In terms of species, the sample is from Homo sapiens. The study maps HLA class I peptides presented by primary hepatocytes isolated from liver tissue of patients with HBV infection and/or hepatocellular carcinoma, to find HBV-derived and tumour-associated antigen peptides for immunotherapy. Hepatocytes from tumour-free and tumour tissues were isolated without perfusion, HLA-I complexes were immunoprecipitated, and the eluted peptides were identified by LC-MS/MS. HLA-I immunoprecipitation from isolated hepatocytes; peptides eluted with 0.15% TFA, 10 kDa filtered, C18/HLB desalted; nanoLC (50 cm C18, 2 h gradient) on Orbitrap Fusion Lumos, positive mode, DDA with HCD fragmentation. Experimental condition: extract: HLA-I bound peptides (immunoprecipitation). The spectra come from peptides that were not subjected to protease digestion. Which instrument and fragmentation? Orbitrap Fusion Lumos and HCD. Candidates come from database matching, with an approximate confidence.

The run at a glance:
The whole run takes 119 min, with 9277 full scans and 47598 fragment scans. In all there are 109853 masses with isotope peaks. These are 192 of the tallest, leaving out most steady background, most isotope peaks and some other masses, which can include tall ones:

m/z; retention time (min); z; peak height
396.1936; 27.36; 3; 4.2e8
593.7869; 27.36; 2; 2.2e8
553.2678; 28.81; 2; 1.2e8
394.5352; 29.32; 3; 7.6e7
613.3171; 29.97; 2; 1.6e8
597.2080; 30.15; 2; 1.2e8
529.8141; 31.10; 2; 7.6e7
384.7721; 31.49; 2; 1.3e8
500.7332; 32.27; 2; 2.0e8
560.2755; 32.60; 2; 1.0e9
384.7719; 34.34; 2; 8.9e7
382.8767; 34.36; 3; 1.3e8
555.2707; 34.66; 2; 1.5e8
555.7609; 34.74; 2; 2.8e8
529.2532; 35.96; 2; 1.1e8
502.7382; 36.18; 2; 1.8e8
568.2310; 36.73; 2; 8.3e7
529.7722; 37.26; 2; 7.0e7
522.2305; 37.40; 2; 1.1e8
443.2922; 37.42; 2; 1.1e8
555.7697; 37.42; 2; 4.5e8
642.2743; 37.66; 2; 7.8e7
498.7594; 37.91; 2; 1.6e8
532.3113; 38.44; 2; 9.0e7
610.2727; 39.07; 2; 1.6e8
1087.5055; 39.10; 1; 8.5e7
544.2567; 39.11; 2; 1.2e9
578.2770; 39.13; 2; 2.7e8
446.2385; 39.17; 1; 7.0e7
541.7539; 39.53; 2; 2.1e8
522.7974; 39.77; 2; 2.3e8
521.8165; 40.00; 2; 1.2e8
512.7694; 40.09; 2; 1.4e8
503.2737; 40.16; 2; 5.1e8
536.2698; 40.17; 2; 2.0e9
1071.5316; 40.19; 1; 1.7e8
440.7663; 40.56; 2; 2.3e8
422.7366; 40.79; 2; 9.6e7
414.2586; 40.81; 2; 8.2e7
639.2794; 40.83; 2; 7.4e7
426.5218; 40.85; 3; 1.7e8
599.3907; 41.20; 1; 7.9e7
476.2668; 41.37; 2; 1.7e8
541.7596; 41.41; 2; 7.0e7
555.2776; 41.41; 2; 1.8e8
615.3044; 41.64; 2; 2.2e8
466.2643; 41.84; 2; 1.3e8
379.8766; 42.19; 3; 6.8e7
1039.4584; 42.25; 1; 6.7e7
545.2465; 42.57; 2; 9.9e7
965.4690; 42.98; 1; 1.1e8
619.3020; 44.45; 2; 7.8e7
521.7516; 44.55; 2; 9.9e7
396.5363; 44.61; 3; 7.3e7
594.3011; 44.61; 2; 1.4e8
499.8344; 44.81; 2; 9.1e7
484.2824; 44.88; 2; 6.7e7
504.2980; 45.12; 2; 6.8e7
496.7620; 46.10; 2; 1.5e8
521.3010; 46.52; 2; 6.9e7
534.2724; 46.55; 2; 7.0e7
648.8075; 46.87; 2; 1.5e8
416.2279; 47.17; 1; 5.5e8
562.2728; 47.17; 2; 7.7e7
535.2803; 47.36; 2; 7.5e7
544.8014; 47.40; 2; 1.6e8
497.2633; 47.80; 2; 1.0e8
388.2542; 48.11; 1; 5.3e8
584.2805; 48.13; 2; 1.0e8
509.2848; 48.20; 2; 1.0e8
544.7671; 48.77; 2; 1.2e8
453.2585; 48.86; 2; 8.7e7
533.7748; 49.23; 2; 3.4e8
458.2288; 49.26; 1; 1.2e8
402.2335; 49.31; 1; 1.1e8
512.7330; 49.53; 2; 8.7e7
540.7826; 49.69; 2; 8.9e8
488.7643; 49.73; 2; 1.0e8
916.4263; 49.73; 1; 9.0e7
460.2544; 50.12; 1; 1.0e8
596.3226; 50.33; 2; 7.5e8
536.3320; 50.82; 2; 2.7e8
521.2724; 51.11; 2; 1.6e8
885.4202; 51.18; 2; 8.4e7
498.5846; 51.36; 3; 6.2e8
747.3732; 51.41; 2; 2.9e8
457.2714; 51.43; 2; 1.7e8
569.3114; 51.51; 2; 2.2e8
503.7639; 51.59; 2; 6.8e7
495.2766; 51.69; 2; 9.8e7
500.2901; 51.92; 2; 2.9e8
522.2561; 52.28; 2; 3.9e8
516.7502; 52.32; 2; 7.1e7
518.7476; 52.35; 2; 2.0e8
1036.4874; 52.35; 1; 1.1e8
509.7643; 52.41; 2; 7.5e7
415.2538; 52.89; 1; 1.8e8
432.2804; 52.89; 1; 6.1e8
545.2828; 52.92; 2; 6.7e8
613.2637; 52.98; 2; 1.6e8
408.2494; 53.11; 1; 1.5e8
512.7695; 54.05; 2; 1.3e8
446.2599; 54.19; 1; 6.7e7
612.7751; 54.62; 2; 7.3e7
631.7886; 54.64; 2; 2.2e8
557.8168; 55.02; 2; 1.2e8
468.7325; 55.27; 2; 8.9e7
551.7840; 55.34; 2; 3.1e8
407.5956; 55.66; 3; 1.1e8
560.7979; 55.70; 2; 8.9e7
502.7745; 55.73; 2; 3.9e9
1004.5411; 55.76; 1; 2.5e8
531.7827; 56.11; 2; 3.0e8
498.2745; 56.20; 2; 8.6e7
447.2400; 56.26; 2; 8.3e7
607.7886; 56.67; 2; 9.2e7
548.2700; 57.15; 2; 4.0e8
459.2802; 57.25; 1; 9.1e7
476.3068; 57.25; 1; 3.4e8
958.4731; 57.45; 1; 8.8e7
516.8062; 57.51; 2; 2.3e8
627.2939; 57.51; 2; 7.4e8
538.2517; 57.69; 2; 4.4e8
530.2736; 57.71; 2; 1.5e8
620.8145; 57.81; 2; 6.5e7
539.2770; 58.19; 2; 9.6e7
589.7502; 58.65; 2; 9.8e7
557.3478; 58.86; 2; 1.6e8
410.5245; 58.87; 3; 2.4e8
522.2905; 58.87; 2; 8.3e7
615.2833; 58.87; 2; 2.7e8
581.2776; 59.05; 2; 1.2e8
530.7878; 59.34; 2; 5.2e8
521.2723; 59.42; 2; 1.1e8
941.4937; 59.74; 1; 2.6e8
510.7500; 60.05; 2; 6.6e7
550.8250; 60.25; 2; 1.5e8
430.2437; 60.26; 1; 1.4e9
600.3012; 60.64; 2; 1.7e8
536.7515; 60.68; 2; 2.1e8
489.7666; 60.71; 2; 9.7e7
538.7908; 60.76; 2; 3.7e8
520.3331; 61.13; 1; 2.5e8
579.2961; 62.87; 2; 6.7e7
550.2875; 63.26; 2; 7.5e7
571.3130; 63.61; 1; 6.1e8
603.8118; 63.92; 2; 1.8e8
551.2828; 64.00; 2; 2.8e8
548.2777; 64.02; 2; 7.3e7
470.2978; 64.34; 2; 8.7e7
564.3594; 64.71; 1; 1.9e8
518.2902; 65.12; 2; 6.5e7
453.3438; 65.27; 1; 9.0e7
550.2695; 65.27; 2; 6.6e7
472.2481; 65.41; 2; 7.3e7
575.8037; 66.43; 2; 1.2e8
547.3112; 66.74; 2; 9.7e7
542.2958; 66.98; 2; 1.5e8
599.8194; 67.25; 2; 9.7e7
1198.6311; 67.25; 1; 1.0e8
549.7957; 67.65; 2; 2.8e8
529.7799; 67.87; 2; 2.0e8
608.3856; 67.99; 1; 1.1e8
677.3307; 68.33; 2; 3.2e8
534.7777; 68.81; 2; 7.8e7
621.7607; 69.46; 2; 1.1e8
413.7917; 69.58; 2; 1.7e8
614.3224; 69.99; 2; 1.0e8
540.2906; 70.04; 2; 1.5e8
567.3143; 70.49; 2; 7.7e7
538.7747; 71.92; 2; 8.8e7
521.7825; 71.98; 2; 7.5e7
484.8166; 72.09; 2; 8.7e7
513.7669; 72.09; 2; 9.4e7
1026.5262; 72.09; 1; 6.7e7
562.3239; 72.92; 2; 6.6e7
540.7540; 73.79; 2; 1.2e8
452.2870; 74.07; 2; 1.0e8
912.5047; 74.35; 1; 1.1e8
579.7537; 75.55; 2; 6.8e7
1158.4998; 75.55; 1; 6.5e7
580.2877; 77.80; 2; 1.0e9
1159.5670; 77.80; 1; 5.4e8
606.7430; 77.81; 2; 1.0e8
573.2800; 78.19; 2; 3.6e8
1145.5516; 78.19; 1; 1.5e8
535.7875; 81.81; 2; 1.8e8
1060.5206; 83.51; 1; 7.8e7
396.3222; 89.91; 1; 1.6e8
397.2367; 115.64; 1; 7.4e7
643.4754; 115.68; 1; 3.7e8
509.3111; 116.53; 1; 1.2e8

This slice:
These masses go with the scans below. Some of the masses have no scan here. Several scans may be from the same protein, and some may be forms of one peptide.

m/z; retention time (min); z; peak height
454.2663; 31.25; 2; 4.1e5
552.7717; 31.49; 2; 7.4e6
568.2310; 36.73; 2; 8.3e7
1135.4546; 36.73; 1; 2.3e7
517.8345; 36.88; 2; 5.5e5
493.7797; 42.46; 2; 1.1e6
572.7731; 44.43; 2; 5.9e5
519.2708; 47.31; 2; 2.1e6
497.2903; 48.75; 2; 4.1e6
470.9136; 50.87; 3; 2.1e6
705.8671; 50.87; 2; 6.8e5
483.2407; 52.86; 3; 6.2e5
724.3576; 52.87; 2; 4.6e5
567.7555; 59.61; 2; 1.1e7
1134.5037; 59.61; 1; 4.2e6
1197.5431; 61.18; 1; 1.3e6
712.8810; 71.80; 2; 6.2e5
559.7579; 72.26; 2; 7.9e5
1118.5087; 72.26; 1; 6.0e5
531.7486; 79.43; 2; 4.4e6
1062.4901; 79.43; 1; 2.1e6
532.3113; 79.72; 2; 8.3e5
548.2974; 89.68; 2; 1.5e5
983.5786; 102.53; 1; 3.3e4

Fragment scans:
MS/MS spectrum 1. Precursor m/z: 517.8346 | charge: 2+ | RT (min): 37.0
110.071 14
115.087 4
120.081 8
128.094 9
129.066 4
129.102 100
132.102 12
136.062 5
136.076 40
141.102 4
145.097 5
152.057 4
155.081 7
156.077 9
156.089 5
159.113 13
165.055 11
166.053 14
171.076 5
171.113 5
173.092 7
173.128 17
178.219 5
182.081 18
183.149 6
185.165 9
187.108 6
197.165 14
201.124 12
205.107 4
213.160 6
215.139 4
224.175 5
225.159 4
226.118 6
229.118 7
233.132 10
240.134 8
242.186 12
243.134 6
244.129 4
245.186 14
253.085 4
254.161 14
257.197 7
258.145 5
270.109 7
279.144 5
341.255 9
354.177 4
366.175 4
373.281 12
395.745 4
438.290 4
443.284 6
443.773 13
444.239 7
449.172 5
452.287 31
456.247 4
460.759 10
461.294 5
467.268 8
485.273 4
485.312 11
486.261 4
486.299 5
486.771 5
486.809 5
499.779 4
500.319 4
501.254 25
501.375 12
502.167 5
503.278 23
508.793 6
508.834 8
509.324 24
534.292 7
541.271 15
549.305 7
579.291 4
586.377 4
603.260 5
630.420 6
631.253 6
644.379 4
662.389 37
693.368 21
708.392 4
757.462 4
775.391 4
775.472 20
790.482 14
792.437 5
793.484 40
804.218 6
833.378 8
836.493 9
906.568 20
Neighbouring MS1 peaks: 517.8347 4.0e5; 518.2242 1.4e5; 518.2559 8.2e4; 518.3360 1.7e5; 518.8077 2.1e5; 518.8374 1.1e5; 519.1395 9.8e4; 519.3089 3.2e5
ID: KLYEKKLL - confident
From: Lamina-associated polypeptide 2, isoform alpha (TMPO, P42166) (or a close relative)
Ion assignments:
y1: 132.102
immonium Y: 136.076
b2-H2O: 224.175
b2-NH3: 225.159
b2: 242.186
y2: 245.186
y3: 373.281
b6 2+: 395.745
b7-H2O 2+: 443.284
b7-NH3 2+: 443.773
b7 2+: 452.287
y4: 501.375
p-H2O 2+: 508.834
p-NH3 2+: 509.324
b4: 534.292
int. YEKK: 549.305
y5: 630.420
b5-H2O: 644.379
b5: 662.389
y6-H2O: 775.472
b6: 790.482
y6: 793.484
y7: 906.568

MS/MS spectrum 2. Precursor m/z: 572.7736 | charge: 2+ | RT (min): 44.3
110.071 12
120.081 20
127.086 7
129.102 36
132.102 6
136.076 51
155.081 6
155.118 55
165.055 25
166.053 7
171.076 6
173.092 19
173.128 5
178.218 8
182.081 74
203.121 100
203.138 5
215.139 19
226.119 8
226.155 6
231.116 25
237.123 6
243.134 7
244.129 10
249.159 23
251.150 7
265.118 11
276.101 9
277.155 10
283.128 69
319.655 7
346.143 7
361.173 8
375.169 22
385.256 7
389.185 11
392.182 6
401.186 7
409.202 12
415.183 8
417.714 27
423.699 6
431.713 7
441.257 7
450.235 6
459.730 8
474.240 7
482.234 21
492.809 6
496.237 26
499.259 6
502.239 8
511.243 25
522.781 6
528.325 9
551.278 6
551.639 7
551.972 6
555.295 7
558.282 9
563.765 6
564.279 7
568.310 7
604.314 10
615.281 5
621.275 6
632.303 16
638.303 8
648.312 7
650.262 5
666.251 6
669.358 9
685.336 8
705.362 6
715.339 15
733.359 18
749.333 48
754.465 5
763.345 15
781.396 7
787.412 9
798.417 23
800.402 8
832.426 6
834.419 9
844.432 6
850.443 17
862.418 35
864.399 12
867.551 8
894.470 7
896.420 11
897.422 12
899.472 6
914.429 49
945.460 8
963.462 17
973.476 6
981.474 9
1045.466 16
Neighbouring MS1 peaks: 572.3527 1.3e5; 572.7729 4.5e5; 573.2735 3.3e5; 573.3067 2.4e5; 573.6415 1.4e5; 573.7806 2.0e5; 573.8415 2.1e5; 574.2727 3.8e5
ID: VMDKM(+15.99)QLTY - confident
From: NIPA-like protein 2 (NIPAL2, Q9H841)
Ion assignments:
immonium Y: 136.076
y1: 182.081
a2: 203.121
int. LT: 215.139
b2: 231.116
int. DK: 244.129
y2-H2O: 265.118
int. M(+15.99)Q: 276.101
y2: 283.128
b3: 346.143
b6 2+: 375.169
int. M(+15.99)QL: 389.185
b7 2+: 431.713
b4: 474.240
b8 2+: 482.234
p-H2O 2+: 563.765
b5: 621.275
b6-CH4SO: 685.336
b6: 749.333
y6-H2O: 781.396
b7-CH4SO: 798.417
a7: 834.419
b7: 862.418
y7-H2O: 896.420
y7-H2O 13C: 897.422
y7: 914.429
b8-H2O: 945.460
b8: 963.462
y8-CH4SO: 981.474
y8: 1045.466

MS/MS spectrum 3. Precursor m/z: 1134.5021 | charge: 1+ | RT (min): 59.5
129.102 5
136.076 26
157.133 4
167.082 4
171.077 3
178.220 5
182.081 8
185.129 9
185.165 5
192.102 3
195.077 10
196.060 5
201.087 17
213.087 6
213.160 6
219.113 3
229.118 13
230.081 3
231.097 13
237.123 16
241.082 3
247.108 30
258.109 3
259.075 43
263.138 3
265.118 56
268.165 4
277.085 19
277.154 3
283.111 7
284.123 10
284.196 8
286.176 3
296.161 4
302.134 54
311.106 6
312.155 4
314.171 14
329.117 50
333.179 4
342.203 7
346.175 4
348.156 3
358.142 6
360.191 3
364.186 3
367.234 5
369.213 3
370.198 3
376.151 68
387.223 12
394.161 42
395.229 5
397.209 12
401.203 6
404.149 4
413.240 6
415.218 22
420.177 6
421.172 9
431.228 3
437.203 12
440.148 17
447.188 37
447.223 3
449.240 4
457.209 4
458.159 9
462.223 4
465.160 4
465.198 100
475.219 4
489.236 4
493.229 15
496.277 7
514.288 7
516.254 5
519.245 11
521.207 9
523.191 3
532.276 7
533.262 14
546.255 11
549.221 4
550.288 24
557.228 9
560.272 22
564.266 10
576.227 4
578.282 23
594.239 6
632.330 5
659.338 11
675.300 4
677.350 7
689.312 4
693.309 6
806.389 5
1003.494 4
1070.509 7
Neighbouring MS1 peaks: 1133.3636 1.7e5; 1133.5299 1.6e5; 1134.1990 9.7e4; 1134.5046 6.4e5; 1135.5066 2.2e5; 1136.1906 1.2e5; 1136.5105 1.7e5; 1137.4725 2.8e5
ID: YTEAIVEM(+15.99)Y - confident
From: Myosin-14 (MYH14, Q7Z406)
Ion assignments:
immonium Y: 136.076
y1: 182.081
a2: 237.123
b2: 265.118
int. TEA-H2O: 284.123
int. AIV: 284.196
int. EAI-H2O: 296.161
int. TEA: 302.134
y2-H2O: 311.106
int. EAI: 314.171
y2: 329.117
int. IVE: 342.203
int. VEM(+15.99)-H2O: 358.142
int. VEM(+15.99): 376.151
b3: 394.161
int. EAIV: 413.240
int. TEAI: 415.218
a4: 437.203
y3-H2O: 440.148
b4-H2O: 447.188
y3: 458.159
b4: 465.198
int. IVEM(+15.99): 489.236
y4-CH4SO: 493.229
a5: 550.288
y4: 557.228
b5-H2O: 560.272
b5: 578.282
b6-H2O: 659.338
b6: 677.350
b7: 806.389
p-CH4SO: 1070.509

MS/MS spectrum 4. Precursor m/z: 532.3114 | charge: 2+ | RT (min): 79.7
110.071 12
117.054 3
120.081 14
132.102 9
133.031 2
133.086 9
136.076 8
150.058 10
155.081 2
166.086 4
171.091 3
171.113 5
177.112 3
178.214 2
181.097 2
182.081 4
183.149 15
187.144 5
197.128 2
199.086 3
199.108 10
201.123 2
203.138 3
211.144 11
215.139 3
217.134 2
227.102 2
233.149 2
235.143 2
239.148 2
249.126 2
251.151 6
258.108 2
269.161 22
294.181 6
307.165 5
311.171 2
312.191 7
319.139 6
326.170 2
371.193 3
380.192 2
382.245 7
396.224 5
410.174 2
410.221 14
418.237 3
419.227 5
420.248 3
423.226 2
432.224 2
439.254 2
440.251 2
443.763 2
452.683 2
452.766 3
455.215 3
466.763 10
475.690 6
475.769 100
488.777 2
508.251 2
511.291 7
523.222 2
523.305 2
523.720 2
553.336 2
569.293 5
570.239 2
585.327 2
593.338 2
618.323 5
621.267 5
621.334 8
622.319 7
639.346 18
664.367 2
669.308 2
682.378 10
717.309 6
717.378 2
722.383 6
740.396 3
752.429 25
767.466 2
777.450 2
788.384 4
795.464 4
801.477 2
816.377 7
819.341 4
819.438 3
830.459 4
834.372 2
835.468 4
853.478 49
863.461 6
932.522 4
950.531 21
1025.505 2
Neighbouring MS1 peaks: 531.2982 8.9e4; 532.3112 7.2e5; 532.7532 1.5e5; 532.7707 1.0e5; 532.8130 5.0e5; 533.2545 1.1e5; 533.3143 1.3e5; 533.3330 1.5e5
ID: LPTLQELHL - confident
From: Ribonuclease inhibitor (RNH1, P13489)
Ion assignments:
immonium H: 110.071
y1: 132.102
int. PT-CO: 171.113
int. PT-H2O: 181.097
a2: 183.149
int. TL-CO: 187.144
int. TL-H2O: 197.128
int. PT: 199.108
b2: 211.144
int. TL: 215.139
y2-H2O: 251.151
int. QE: 258.108
y2: 269.161
b3-H2O: 294.181
y5-H2O 2+: 311.171
b3: 312.191
int. LQE: 371.193
int. ELH: 380.192
y3: 382.245
y7-H2O 2+: 418.237
int. PTLQ: 440.251
b8 2+: 466.763
y8 2+: 475.769
int. QELH: 508.251
y4: 511.291
p-H2O 2+: 523.305
b5: 553.336
int. PTLQE: 569.293
y5-H2O: 621.334
y5-NH3: 622.319
y5: 639.346
b6-H2O: 664.367
b6: 682.378
y6: 752.429
a7: 767.466
b7-H2O: 777.450
b7: 795.464
y7-H2O: 835.468
y7: 853.478
b8: 932.522
y8: 950.531

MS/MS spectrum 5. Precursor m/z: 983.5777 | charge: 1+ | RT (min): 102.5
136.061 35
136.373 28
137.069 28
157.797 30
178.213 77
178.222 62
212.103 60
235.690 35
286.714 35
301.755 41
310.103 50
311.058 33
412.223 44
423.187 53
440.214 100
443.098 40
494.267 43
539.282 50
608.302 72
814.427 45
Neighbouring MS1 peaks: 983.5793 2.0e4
ID: NPDLVSLLL - likely
From: NF-kappa-B inhibitor alpha (NFKBIA, P25963), if the peptide is right
Ion assignments:
b2: 212.103
b4-NH3: 423.187
b4: 440.214
b5: 539.282
b6-H2O: 608.302

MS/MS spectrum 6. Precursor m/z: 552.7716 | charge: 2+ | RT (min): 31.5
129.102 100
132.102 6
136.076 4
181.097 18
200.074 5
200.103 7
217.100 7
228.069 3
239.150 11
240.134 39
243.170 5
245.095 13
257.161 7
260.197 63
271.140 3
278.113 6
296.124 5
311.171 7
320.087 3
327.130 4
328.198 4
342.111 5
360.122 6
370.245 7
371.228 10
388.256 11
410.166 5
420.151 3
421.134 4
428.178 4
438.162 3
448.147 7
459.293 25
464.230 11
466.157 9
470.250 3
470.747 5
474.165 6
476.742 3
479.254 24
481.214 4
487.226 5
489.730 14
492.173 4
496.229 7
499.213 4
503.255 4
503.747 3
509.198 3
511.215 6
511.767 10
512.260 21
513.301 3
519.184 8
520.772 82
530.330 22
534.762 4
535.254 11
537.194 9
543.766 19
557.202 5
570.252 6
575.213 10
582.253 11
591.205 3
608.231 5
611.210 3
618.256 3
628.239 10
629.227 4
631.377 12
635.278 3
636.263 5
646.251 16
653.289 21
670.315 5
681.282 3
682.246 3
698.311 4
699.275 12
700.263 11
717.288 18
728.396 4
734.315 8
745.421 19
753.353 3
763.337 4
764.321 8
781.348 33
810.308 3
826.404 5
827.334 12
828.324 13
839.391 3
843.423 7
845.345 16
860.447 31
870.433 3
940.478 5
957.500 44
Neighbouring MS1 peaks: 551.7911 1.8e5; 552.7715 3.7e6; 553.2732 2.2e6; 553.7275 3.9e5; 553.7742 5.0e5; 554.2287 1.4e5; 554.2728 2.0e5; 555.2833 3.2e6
ID: M(+15.99)PDNTAAQKL - confident
From: Myosin-14 (MYH14, Q7Z406)
Ion assignments:
y1: 132.102
b2-CH4SO: 181.097
int. AQ: 200.103
a2: 217.100
y2-NH3: 243.170
b2: 245.095
int. QK: 257.161
y2: 260.197
int. AAQ: 271.140
b3-CH4SO: 296.124
int. PDN: 327.130
int. AQK: 328.198
b3-H2O: 342.111
b3: 360.122
y3-H2O: 370.245
y3-NH3: 371.228
y3: 388.256
b4-CH4SO: 410.166
int. PDNT: 428.178
y4: 459.293
y9-H2O 2+: 470.250
b4: 474.165
y9 2+: 479.254
b9 2+: 487.226
int. PDNTA: 499.213
b5-CH4SO: 511.215
y5-NH3: 513.301
p-CH4SO 2+: 520.772
y5: 530.330
p-H2O 2+: 543.766
b5-H2O: 557.202
int. PDNTAA: 570.252
b5: 575.213
b6-CH4SO: 582.253
a6: 618.256
b6-H2O: 628.239
b6-NH3: 629.227
y6: 631.377
b6: 646.251
b7-CH4SO: 653.289
b7-H2O: 699.275
b7-NH3: 700.263
b7: 717.288
y7-NH3: 728.396
y7: 745.421
b8-CH4SO: 781.348
b8-H2O: 827.334
b8-NH3: 828.324
y8-NH3: 843.423
b8: 845.345
y8: 860.447
y9-NH3: 940.478
y9: 957.500

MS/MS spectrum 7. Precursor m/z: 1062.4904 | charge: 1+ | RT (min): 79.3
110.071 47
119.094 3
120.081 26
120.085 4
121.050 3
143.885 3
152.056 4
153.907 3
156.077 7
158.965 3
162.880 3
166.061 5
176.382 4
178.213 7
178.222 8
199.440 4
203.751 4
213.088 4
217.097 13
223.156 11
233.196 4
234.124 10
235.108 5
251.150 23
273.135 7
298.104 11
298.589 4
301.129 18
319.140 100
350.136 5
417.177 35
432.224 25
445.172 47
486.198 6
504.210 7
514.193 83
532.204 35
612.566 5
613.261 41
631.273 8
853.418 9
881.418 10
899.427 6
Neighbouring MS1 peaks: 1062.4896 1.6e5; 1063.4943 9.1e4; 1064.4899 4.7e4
ID: (-17.03)-QADFSVLHY - confident
From: Myosin-14 (MYH14, Q7Z406)
Ion assignments:
immonium H: 110.071
immonium F: 120.081
int. FS-H2O: 217.097
int. LH-CO: 223.156
int. FS: 235.108
int. LH: 251.150
b3: 298.104
y2-H2O: 301.129
y2: 319.140
int. DFS: 350.136
a4: 417.177
y3: 432.224
b4: 445.172
a5: 504.210
b5-H2O: 514.193
b5: 532.204
b6-H2O: 613.261
b6: 631.273
a8: 853.418
b8: 881.418

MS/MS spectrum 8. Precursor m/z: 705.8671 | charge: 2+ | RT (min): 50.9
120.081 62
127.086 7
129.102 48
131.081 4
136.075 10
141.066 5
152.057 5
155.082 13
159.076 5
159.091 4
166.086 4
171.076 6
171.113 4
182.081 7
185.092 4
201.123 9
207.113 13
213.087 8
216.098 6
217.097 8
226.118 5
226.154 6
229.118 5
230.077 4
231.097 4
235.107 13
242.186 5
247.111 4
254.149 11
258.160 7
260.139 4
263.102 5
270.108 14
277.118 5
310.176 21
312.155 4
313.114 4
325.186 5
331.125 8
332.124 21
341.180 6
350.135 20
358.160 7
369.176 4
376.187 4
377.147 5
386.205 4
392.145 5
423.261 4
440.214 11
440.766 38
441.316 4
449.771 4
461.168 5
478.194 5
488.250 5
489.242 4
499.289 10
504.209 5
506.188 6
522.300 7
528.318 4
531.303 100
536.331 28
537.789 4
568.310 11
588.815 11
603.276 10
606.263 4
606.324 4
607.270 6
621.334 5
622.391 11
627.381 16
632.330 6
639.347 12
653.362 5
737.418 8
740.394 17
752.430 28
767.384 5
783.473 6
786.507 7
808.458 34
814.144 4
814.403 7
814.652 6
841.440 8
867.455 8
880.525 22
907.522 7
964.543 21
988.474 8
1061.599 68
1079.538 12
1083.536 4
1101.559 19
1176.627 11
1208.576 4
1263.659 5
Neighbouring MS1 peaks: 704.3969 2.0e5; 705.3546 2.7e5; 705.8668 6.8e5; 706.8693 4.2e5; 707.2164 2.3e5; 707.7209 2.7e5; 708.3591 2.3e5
ID: FSDPGVADKALKY - confident
From: Trehalase (TREH, O43280)
Ion assignments:
immonium F: 120.081
int. PG-CO: 127.086
immonium Y: 136.075
int. PG: 155.082
int. VA: 171.113
y1: 182.081
int. DP-CO: 185.092
a2: 207.113
int. DP: 213.087
b2-H2O: 217.097
b2: 235.107
int. LK: 242.186
int. PGV: 254.149
int. DPG: 270.108
y2: 310.176
int. PGVA: 325.186
b3-H2O: 332.124
b3: 350.135
int. DPGV: 369.176
int. ADKA: 386.205
y3: 423.261
int. PGVAD: 440.214
int. KALK: 441.316
b5: 504.209
y10-H2O 2+: 522.300
y10 2+: 531.303
int. PGVADK: 568.310
y11 2+: 588.815
b6: 603.276
b12-H2O 2+: 606.324
y5: 622.391
y12 2+: 632.330
y6: 737.418
y7: 808.458
y8: 907.522
y9: 964.543
b10: 988.474
y10: 1061.599
b11-H2O: 1083.536
b11: 1101.559
y11: 1176.627
y12: 1263.659

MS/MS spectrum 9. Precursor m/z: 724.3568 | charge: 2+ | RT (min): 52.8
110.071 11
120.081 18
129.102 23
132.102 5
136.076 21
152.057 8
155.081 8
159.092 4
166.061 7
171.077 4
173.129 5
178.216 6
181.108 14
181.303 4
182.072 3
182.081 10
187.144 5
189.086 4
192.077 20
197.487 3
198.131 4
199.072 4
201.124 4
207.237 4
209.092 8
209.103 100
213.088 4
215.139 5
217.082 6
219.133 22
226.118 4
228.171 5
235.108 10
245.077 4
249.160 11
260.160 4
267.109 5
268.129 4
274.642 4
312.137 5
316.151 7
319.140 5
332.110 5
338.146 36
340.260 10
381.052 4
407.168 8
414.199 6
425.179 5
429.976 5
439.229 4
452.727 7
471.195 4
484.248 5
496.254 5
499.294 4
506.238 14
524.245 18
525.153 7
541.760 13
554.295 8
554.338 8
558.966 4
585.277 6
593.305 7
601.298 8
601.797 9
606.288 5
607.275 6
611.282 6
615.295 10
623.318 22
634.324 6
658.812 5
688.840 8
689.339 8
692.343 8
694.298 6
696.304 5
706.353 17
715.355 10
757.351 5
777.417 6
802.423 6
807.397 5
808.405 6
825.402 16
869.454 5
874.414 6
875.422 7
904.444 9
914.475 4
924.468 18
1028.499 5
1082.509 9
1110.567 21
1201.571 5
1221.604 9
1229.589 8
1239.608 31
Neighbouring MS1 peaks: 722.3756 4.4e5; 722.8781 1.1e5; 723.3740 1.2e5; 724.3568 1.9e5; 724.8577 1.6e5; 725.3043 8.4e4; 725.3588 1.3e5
ID: AHESVVKSEDFSL - confident
From: Cytochrome c oxidase subunit 4 isoform 1, mitochondrial (COX4I1, P13073)
Ion assignments:
immonium H: 110.071
immonium F: 120.081
y1: 132.102
a2: 181.108
int. ES-CO: 189.086
int. ES-H2O: 199.072
y2-H2O: 201.124
b2: 209.103
int. ES: 217.082
y2: 219.133
int. VK: 228.171
int. FS: 235.108
int. ED: 245.077
int. HE: 267.109
int. ESV: 316.151
int. SED: 332.110
b3: 338.146
b4-H2O: 407.168
b4: 425.179
b9 2+: 484.248
a5: 496.254
b5-H2O: 506.238
b5: 524.245
b10 2+: 541.760
b11-H2O 2+: 606.288
b11 2+: 615.295
b6: 623.318
b12 2+: 658.812
y12 2+: 688.840
y12 2+ 13C: 689.339
p-H2O 2+: 715.355
y7-H2O: 807.397
y7: 825.402
y8: 924.468
b10: 1082.509
y10: 1110.567
y11-H2O: 1221.604
b11: 1229.589
y11: 1239.608

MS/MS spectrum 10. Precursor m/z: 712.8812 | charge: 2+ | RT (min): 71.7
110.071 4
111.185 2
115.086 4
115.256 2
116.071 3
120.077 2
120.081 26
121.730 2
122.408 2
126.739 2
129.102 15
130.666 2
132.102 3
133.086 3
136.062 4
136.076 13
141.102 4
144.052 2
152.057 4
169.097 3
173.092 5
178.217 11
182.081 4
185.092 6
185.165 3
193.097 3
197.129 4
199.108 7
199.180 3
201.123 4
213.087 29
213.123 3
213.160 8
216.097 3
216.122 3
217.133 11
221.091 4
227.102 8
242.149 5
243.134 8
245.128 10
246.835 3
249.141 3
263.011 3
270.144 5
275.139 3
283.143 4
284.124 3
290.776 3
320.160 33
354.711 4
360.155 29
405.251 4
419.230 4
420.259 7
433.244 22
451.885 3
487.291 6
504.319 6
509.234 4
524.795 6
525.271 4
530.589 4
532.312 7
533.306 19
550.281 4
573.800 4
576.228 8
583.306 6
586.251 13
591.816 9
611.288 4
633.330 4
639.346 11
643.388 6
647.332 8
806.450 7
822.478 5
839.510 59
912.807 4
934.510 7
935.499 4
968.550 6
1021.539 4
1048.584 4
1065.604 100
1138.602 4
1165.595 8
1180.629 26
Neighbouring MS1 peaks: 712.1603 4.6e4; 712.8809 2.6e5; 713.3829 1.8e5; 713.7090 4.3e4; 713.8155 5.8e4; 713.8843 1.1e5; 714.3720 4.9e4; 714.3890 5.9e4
ID: FPDPEPVRNLQL - confident
From: Semaphorin-4A (SEMA4A, Q9H3S1)
Ion assignments:
immonium F: 120.081
y1: 132.102
int. PD-CO: 185.092
int. PV: 197.129
int. PE-CO: 199.108
int. PD: 213.087
a2: 217.133
int. PE: 227.102
y2-H2O: 242.149
y2-NH3: 243.134
b2: 245.128
b3: 360.155
y7 2+: 420.259
y4: 487.291
y9-NH3 2+: 524.795
y9 2+: 533.306
b10 2+: 583.306
b5: 586.251
y11 2+: 639.346
y5: 643.388
b11 2+: 647.332
y7-NH3: 822.478
y7: 839.510
y8: 968.550
y9-NH3: 1048.584
y9: 1065.604
b10: 1165.595
y10: 1180.629

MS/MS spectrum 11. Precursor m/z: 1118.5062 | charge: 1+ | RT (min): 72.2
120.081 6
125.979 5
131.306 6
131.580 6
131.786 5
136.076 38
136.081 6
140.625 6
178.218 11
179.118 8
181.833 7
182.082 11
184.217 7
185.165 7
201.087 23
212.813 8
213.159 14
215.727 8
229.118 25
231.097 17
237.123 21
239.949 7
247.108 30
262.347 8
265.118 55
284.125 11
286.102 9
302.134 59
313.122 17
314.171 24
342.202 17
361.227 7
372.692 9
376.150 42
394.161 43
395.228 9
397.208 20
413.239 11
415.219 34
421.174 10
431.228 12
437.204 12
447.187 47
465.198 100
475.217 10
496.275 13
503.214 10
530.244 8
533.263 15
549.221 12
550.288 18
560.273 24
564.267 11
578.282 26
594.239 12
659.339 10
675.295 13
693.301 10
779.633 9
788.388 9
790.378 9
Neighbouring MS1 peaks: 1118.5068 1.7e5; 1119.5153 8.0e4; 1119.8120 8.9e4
Relative to scan 3, the neutral mass is about 16.00 Da lighter. Recurring here: scan 3's b2, b3, b4, b5 and y1. Shifted by that mass: scan 3's y2 to 313.122.
ID: YTEAIVEMY - confident
From: Myosin-14 (MYH14, Q7Z406)
Ion assignments:
immonium Y: 136.076
y1: 182.082
a2: 237.123
b2: 265.118
int. TEA-H2O: 284.125
int. TEA: 302.134
y2: 313.122
int. EAI: 314.171
int. IVE: 342.202
b3: 394.161
int. EAIV: 413.239
int. TEAI: 415.219
a4: 437.204
b4-H2O: 447.187
b4: 465.198
a5: 550.288
b5-H2O: 560.273
b5: 578.282
b6-H2O: 659.339
b7-H2O: 788.388

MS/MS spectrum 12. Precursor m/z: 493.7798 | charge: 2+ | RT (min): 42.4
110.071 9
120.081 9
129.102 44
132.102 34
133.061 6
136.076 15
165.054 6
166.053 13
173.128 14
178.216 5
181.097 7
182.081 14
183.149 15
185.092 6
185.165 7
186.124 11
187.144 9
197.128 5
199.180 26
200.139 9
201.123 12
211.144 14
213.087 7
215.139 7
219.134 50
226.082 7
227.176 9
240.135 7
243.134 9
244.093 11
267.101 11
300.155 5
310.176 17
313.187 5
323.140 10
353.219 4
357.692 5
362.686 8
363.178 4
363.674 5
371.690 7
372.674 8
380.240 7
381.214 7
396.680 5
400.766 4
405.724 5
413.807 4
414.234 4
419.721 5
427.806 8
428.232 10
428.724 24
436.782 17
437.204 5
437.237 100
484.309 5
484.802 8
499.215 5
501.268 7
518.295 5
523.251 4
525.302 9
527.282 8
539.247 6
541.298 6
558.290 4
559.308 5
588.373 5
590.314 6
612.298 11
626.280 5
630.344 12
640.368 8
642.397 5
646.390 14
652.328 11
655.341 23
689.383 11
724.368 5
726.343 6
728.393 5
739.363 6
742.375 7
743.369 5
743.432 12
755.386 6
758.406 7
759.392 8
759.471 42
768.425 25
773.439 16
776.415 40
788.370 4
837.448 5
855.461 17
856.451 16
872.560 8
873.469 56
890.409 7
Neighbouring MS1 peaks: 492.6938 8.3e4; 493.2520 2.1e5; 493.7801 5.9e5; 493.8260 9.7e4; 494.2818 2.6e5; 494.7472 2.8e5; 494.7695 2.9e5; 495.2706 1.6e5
ID: LPSKDVQSL - confident
From: Sorting nexin-25 (SNX25, Q9H3E2)
Ion assignments:
y1: 132.102
a2: 183.149
y2-H2O: 201.123
b2: 211.144
y2: 219.134
int. PSK: 313.187
b8-NH3 2+: 419.721
b8 2+: 428.232
y8-NH3 2+: 428.724
y8 2+: 437.237
int. PSKDV: 527.282
b5: 541.298
b6: 640.368
int. PSKDVQ: 655.341
y6: 689.383
y7-H2O: 758.406
y7-NH3: 759.392
b7: 768.425
y7: 776.415
b8-H2O: 837.448
b8: 855.461
y8: 873.469

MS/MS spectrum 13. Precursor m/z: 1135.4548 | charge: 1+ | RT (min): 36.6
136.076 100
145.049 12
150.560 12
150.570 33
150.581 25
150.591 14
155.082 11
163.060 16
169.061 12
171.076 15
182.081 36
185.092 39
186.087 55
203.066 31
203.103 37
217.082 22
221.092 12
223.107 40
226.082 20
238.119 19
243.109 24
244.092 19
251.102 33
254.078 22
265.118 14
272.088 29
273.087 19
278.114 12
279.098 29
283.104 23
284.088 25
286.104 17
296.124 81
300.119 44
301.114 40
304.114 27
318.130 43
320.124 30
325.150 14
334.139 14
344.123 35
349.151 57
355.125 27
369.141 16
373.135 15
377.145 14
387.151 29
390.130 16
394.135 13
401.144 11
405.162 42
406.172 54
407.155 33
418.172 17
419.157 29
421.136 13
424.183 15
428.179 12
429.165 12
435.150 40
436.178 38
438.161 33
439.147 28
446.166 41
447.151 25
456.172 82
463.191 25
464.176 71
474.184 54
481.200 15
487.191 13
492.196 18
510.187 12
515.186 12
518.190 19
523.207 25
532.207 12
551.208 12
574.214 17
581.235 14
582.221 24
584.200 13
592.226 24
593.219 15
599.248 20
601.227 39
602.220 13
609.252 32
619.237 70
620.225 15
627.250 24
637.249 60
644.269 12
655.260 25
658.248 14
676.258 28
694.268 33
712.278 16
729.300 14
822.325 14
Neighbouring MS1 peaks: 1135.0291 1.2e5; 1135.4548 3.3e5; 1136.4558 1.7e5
ID: TTDSSYGQNY - confident
From: TATA-binding protein-associated factor 2N (TAF15, Q92804)
Ion assignments:
immonium Y: 136.076
y1: 182.081
b2: 203.103
y2-H2O: 278.114
int. TDS-H2O: 286.104
y2: 296.124
int. TDS: 304.114
b3: 318.130
int. YGQ: 349.151
b4: 405.162
y3-H2O: 406.172
y3: 424.183
y4-H2O: 463.191
b5-H2O: 474.184
y4: 481.200
b5: 492.196
b6-H2O: 637.249
y5: 644.269
b6: 655.260
b7-H2O: 694.268
b7: 712.278
b8-H2O: 822.325

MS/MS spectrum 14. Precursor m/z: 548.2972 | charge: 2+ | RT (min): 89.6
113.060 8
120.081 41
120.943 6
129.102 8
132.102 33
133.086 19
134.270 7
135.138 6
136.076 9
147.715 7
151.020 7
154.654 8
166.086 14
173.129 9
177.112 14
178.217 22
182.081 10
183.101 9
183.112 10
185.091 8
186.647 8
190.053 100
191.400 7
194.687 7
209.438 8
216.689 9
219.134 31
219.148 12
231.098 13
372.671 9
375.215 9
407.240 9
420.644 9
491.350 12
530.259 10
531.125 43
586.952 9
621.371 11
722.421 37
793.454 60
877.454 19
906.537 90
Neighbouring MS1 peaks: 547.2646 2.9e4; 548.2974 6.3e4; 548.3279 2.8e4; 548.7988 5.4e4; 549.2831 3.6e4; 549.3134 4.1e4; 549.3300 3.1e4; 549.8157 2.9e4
ID: (+42.01)-M(+15.99)LATRVFSL - confident
From: Cytochrome c oxidase subunit 4 isoform 1, mitochondrial (COX4I1, P13073)
Ion assignments:
immonium F: 120.081
y1: 132.102
b1: 190.053
y2: 219.134
y5: 621.371
y6: 722.421
y7: 793.454
b7: 877.454
y8: 906.537

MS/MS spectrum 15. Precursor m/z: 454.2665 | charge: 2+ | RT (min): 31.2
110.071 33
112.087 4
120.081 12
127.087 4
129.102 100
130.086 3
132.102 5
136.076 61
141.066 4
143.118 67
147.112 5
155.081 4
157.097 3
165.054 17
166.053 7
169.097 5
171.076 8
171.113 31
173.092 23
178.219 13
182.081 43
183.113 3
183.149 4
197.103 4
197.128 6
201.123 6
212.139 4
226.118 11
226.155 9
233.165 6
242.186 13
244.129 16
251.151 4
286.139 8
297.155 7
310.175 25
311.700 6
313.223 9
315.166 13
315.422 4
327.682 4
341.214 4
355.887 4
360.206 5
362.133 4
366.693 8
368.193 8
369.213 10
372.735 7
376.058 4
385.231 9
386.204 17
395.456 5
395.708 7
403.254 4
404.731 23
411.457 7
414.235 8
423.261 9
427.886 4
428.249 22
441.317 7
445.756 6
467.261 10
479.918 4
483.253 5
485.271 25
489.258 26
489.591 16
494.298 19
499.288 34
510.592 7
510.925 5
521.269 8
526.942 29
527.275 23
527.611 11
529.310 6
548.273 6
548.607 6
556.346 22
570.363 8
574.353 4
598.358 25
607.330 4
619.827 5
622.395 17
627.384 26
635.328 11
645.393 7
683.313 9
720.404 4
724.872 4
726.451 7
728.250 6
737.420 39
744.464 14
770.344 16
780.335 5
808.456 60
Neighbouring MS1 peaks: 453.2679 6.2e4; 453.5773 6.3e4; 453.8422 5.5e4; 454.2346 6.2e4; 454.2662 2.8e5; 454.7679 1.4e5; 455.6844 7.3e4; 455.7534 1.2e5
Against scan 8, this peptide measures about 503.20 Da lighter. Recurring here: that scan's y1, y2, y3, y5, y6 and y7. Moved by the same mass: scan 8's b10 to 485.271 (b5 here), b11 to 598.358 (b6 here).
ID: VADKALKY - confident
From: Trehalase (TREH, O43280)
Ion assignments:
immonium Y: 136.076
a2: 143.118
b2: 171.113
y1: 182.081
b3: 286.139
y2: 310.175
y5 2+: 311.700
int. KAL: 313.223
int. ADK: 315.166
y6-H2O 2+: 360.206
y6 2+: 369.213
int. ADKA: 386.204
y7 2+: 404.731
b4: 414.235
y3: 423.261
int. DKAL: 428.249
int. KALK: 441.317
p-NH3 2+: 445.756
b5-H2O: 467.261
b5: 485.271
y4: 494.298
a6: 570.363
b6: 598.358
y5: 622.395
b7: 726.451
y6: 737.420
y7: 808.456

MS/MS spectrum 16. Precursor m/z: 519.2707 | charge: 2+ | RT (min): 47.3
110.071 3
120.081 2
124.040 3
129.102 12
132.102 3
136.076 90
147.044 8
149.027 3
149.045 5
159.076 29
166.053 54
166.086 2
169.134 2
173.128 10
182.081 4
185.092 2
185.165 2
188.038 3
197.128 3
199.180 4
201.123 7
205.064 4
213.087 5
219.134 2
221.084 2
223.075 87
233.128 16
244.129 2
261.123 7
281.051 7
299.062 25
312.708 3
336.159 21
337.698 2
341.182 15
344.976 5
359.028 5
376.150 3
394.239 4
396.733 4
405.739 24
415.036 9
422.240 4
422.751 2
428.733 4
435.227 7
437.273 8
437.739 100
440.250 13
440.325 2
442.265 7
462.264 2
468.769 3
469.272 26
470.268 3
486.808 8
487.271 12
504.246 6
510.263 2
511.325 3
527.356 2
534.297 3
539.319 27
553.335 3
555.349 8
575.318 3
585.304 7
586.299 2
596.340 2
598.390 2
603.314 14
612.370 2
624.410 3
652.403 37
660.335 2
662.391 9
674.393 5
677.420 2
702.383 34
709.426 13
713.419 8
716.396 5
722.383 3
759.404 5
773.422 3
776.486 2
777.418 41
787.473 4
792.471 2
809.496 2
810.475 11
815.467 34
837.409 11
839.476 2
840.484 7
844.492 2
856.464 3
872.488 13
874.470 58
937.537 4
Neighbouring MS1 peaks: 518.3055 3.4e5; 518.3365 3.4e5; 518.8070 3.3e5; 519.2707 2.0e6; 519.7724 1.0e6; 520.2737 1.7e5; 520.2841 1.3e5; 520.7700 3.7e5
ID: YPDKVVIGM(+15.99) - confident
From: Beta-enolase (ENO3, P13929)
Ion assignments:
immonium Y: 136.076
y2-CH4SO: 159.076
y1: 166.053
int. PD-CO: 185.092
y2-H2O: 205.064
int. PD: 213.087
y2: 223.075
a2: 233.128
int. DK: 244.129
b2: 261.123
y3: 336.159
int. PDK: 341.182
b3: 376.150
y8-CH4SO 2+: 405.739
y8-H2O 2+: 428.733
y4: 435.227
y8 2+: 437.739
int. PDKV: 440.250
int. KVVI: 440.325
int. DKVV: 442.265
p-CH4SO 2+: 487.271
b4: 504.246
p-H2O 2+: 510.263
y5: 534.297
int. PDKVV: 539.319
a5: 575.318
b5-H2O: 585.304
y6-CH4SO: 598.390
b5: 603.314
int. PDKVVI: 652.403
y6: 662.391
b6: 702.383
y7-CH4SO: 713.419
y7-H2O: 759.404
y7: 777.418
a7: 787.473
y8-CH4SO: 810.475
b7: 815.467
a8: 844.492
y8-H2O: 856.464
b8: 872.488
y8: 874.470

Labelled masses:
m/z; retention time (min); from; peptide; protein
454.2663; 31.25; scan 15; VADKALKY; TREH
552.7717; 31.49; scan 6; M(+15.99)PDNTAAQKL; MYH14
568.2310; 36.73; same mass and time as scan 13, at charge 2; TTDSSYGQNY; TAF15
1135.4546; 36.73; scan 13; TTDSSYGQNY; TAF15
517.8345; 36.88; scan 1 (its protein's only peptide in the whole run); KLYEKKLL; TMPO (or a close relative) (rests on one peptide)
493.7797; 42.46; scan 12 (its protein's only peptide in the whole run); LPSKDVQSL; SNX25 (rests on one peptide)
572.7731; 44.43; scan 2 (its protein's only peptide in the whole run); VMDKM(+15.99)QLTY; NIPAL2 (rests on one peptide)
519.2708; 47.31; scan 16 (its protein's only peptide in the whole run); YPDKVVIGM(+15.99); ENO3 (rests on one peptide)
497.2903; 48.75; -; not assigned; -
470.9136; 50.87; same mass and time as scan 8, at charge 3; FSDPGVADKALKY; TREH
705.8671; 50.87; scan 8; FSDPGVADKALKY; TREH
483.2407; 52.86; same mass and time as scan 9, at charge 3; AHESVVKSEDFSL; COX4I1
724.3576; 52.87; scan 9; AHESVVKSEDFSL; COX4I1
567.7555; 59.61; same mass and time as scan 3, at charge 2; YTEAIVEM(+15.99)Y; MYH14
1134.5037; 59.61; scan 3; YTEAIVEM(+15.99)Y; MYH14
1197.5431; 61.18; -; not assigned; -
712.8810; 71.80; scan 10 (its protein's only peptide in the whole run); FPDPEPVRNLQL; SEMA4A (rests on one peptide)
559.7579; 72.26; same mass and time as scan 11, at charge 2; YTEAIVEMY; MYH14
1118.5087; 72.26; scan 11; YTEAIVEMY; MYH14
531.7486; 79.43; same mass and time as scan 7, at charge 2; (-17.03)-QADFSVLHY; MYH14
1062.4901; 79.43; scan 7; (-17.03)-QADFSVLHY; MYH14
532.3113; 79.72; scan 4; LPTLQELHL; RNH1
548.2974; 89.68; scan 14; (+42.01)-M(+15.99)LATRVFSL; COX4I1
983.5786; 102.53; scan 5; NPDLVSLLL (uncertain); NFKBIA, if the peptide is right

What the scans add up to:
- Scans 3, 6, 7 and 11: 3 peptides of Myosin-14 (MYH14, Q7Z406). These scans cover residues 154-162, 391-400 and 591-599 of its 1995 residues.
- Scans 8 and 15: 2 peptides of Trehalase (TREH, O43280). These scans cover residues 426-438 of its 583 residues.
- Scans 9 and 14: 2 peptides of Cytochrome c oxidase subunit 4 isoform 1, mitochondrial (COX4I1, P13073). These scans cover residues 1-9 and 23-35 of its 169 residues.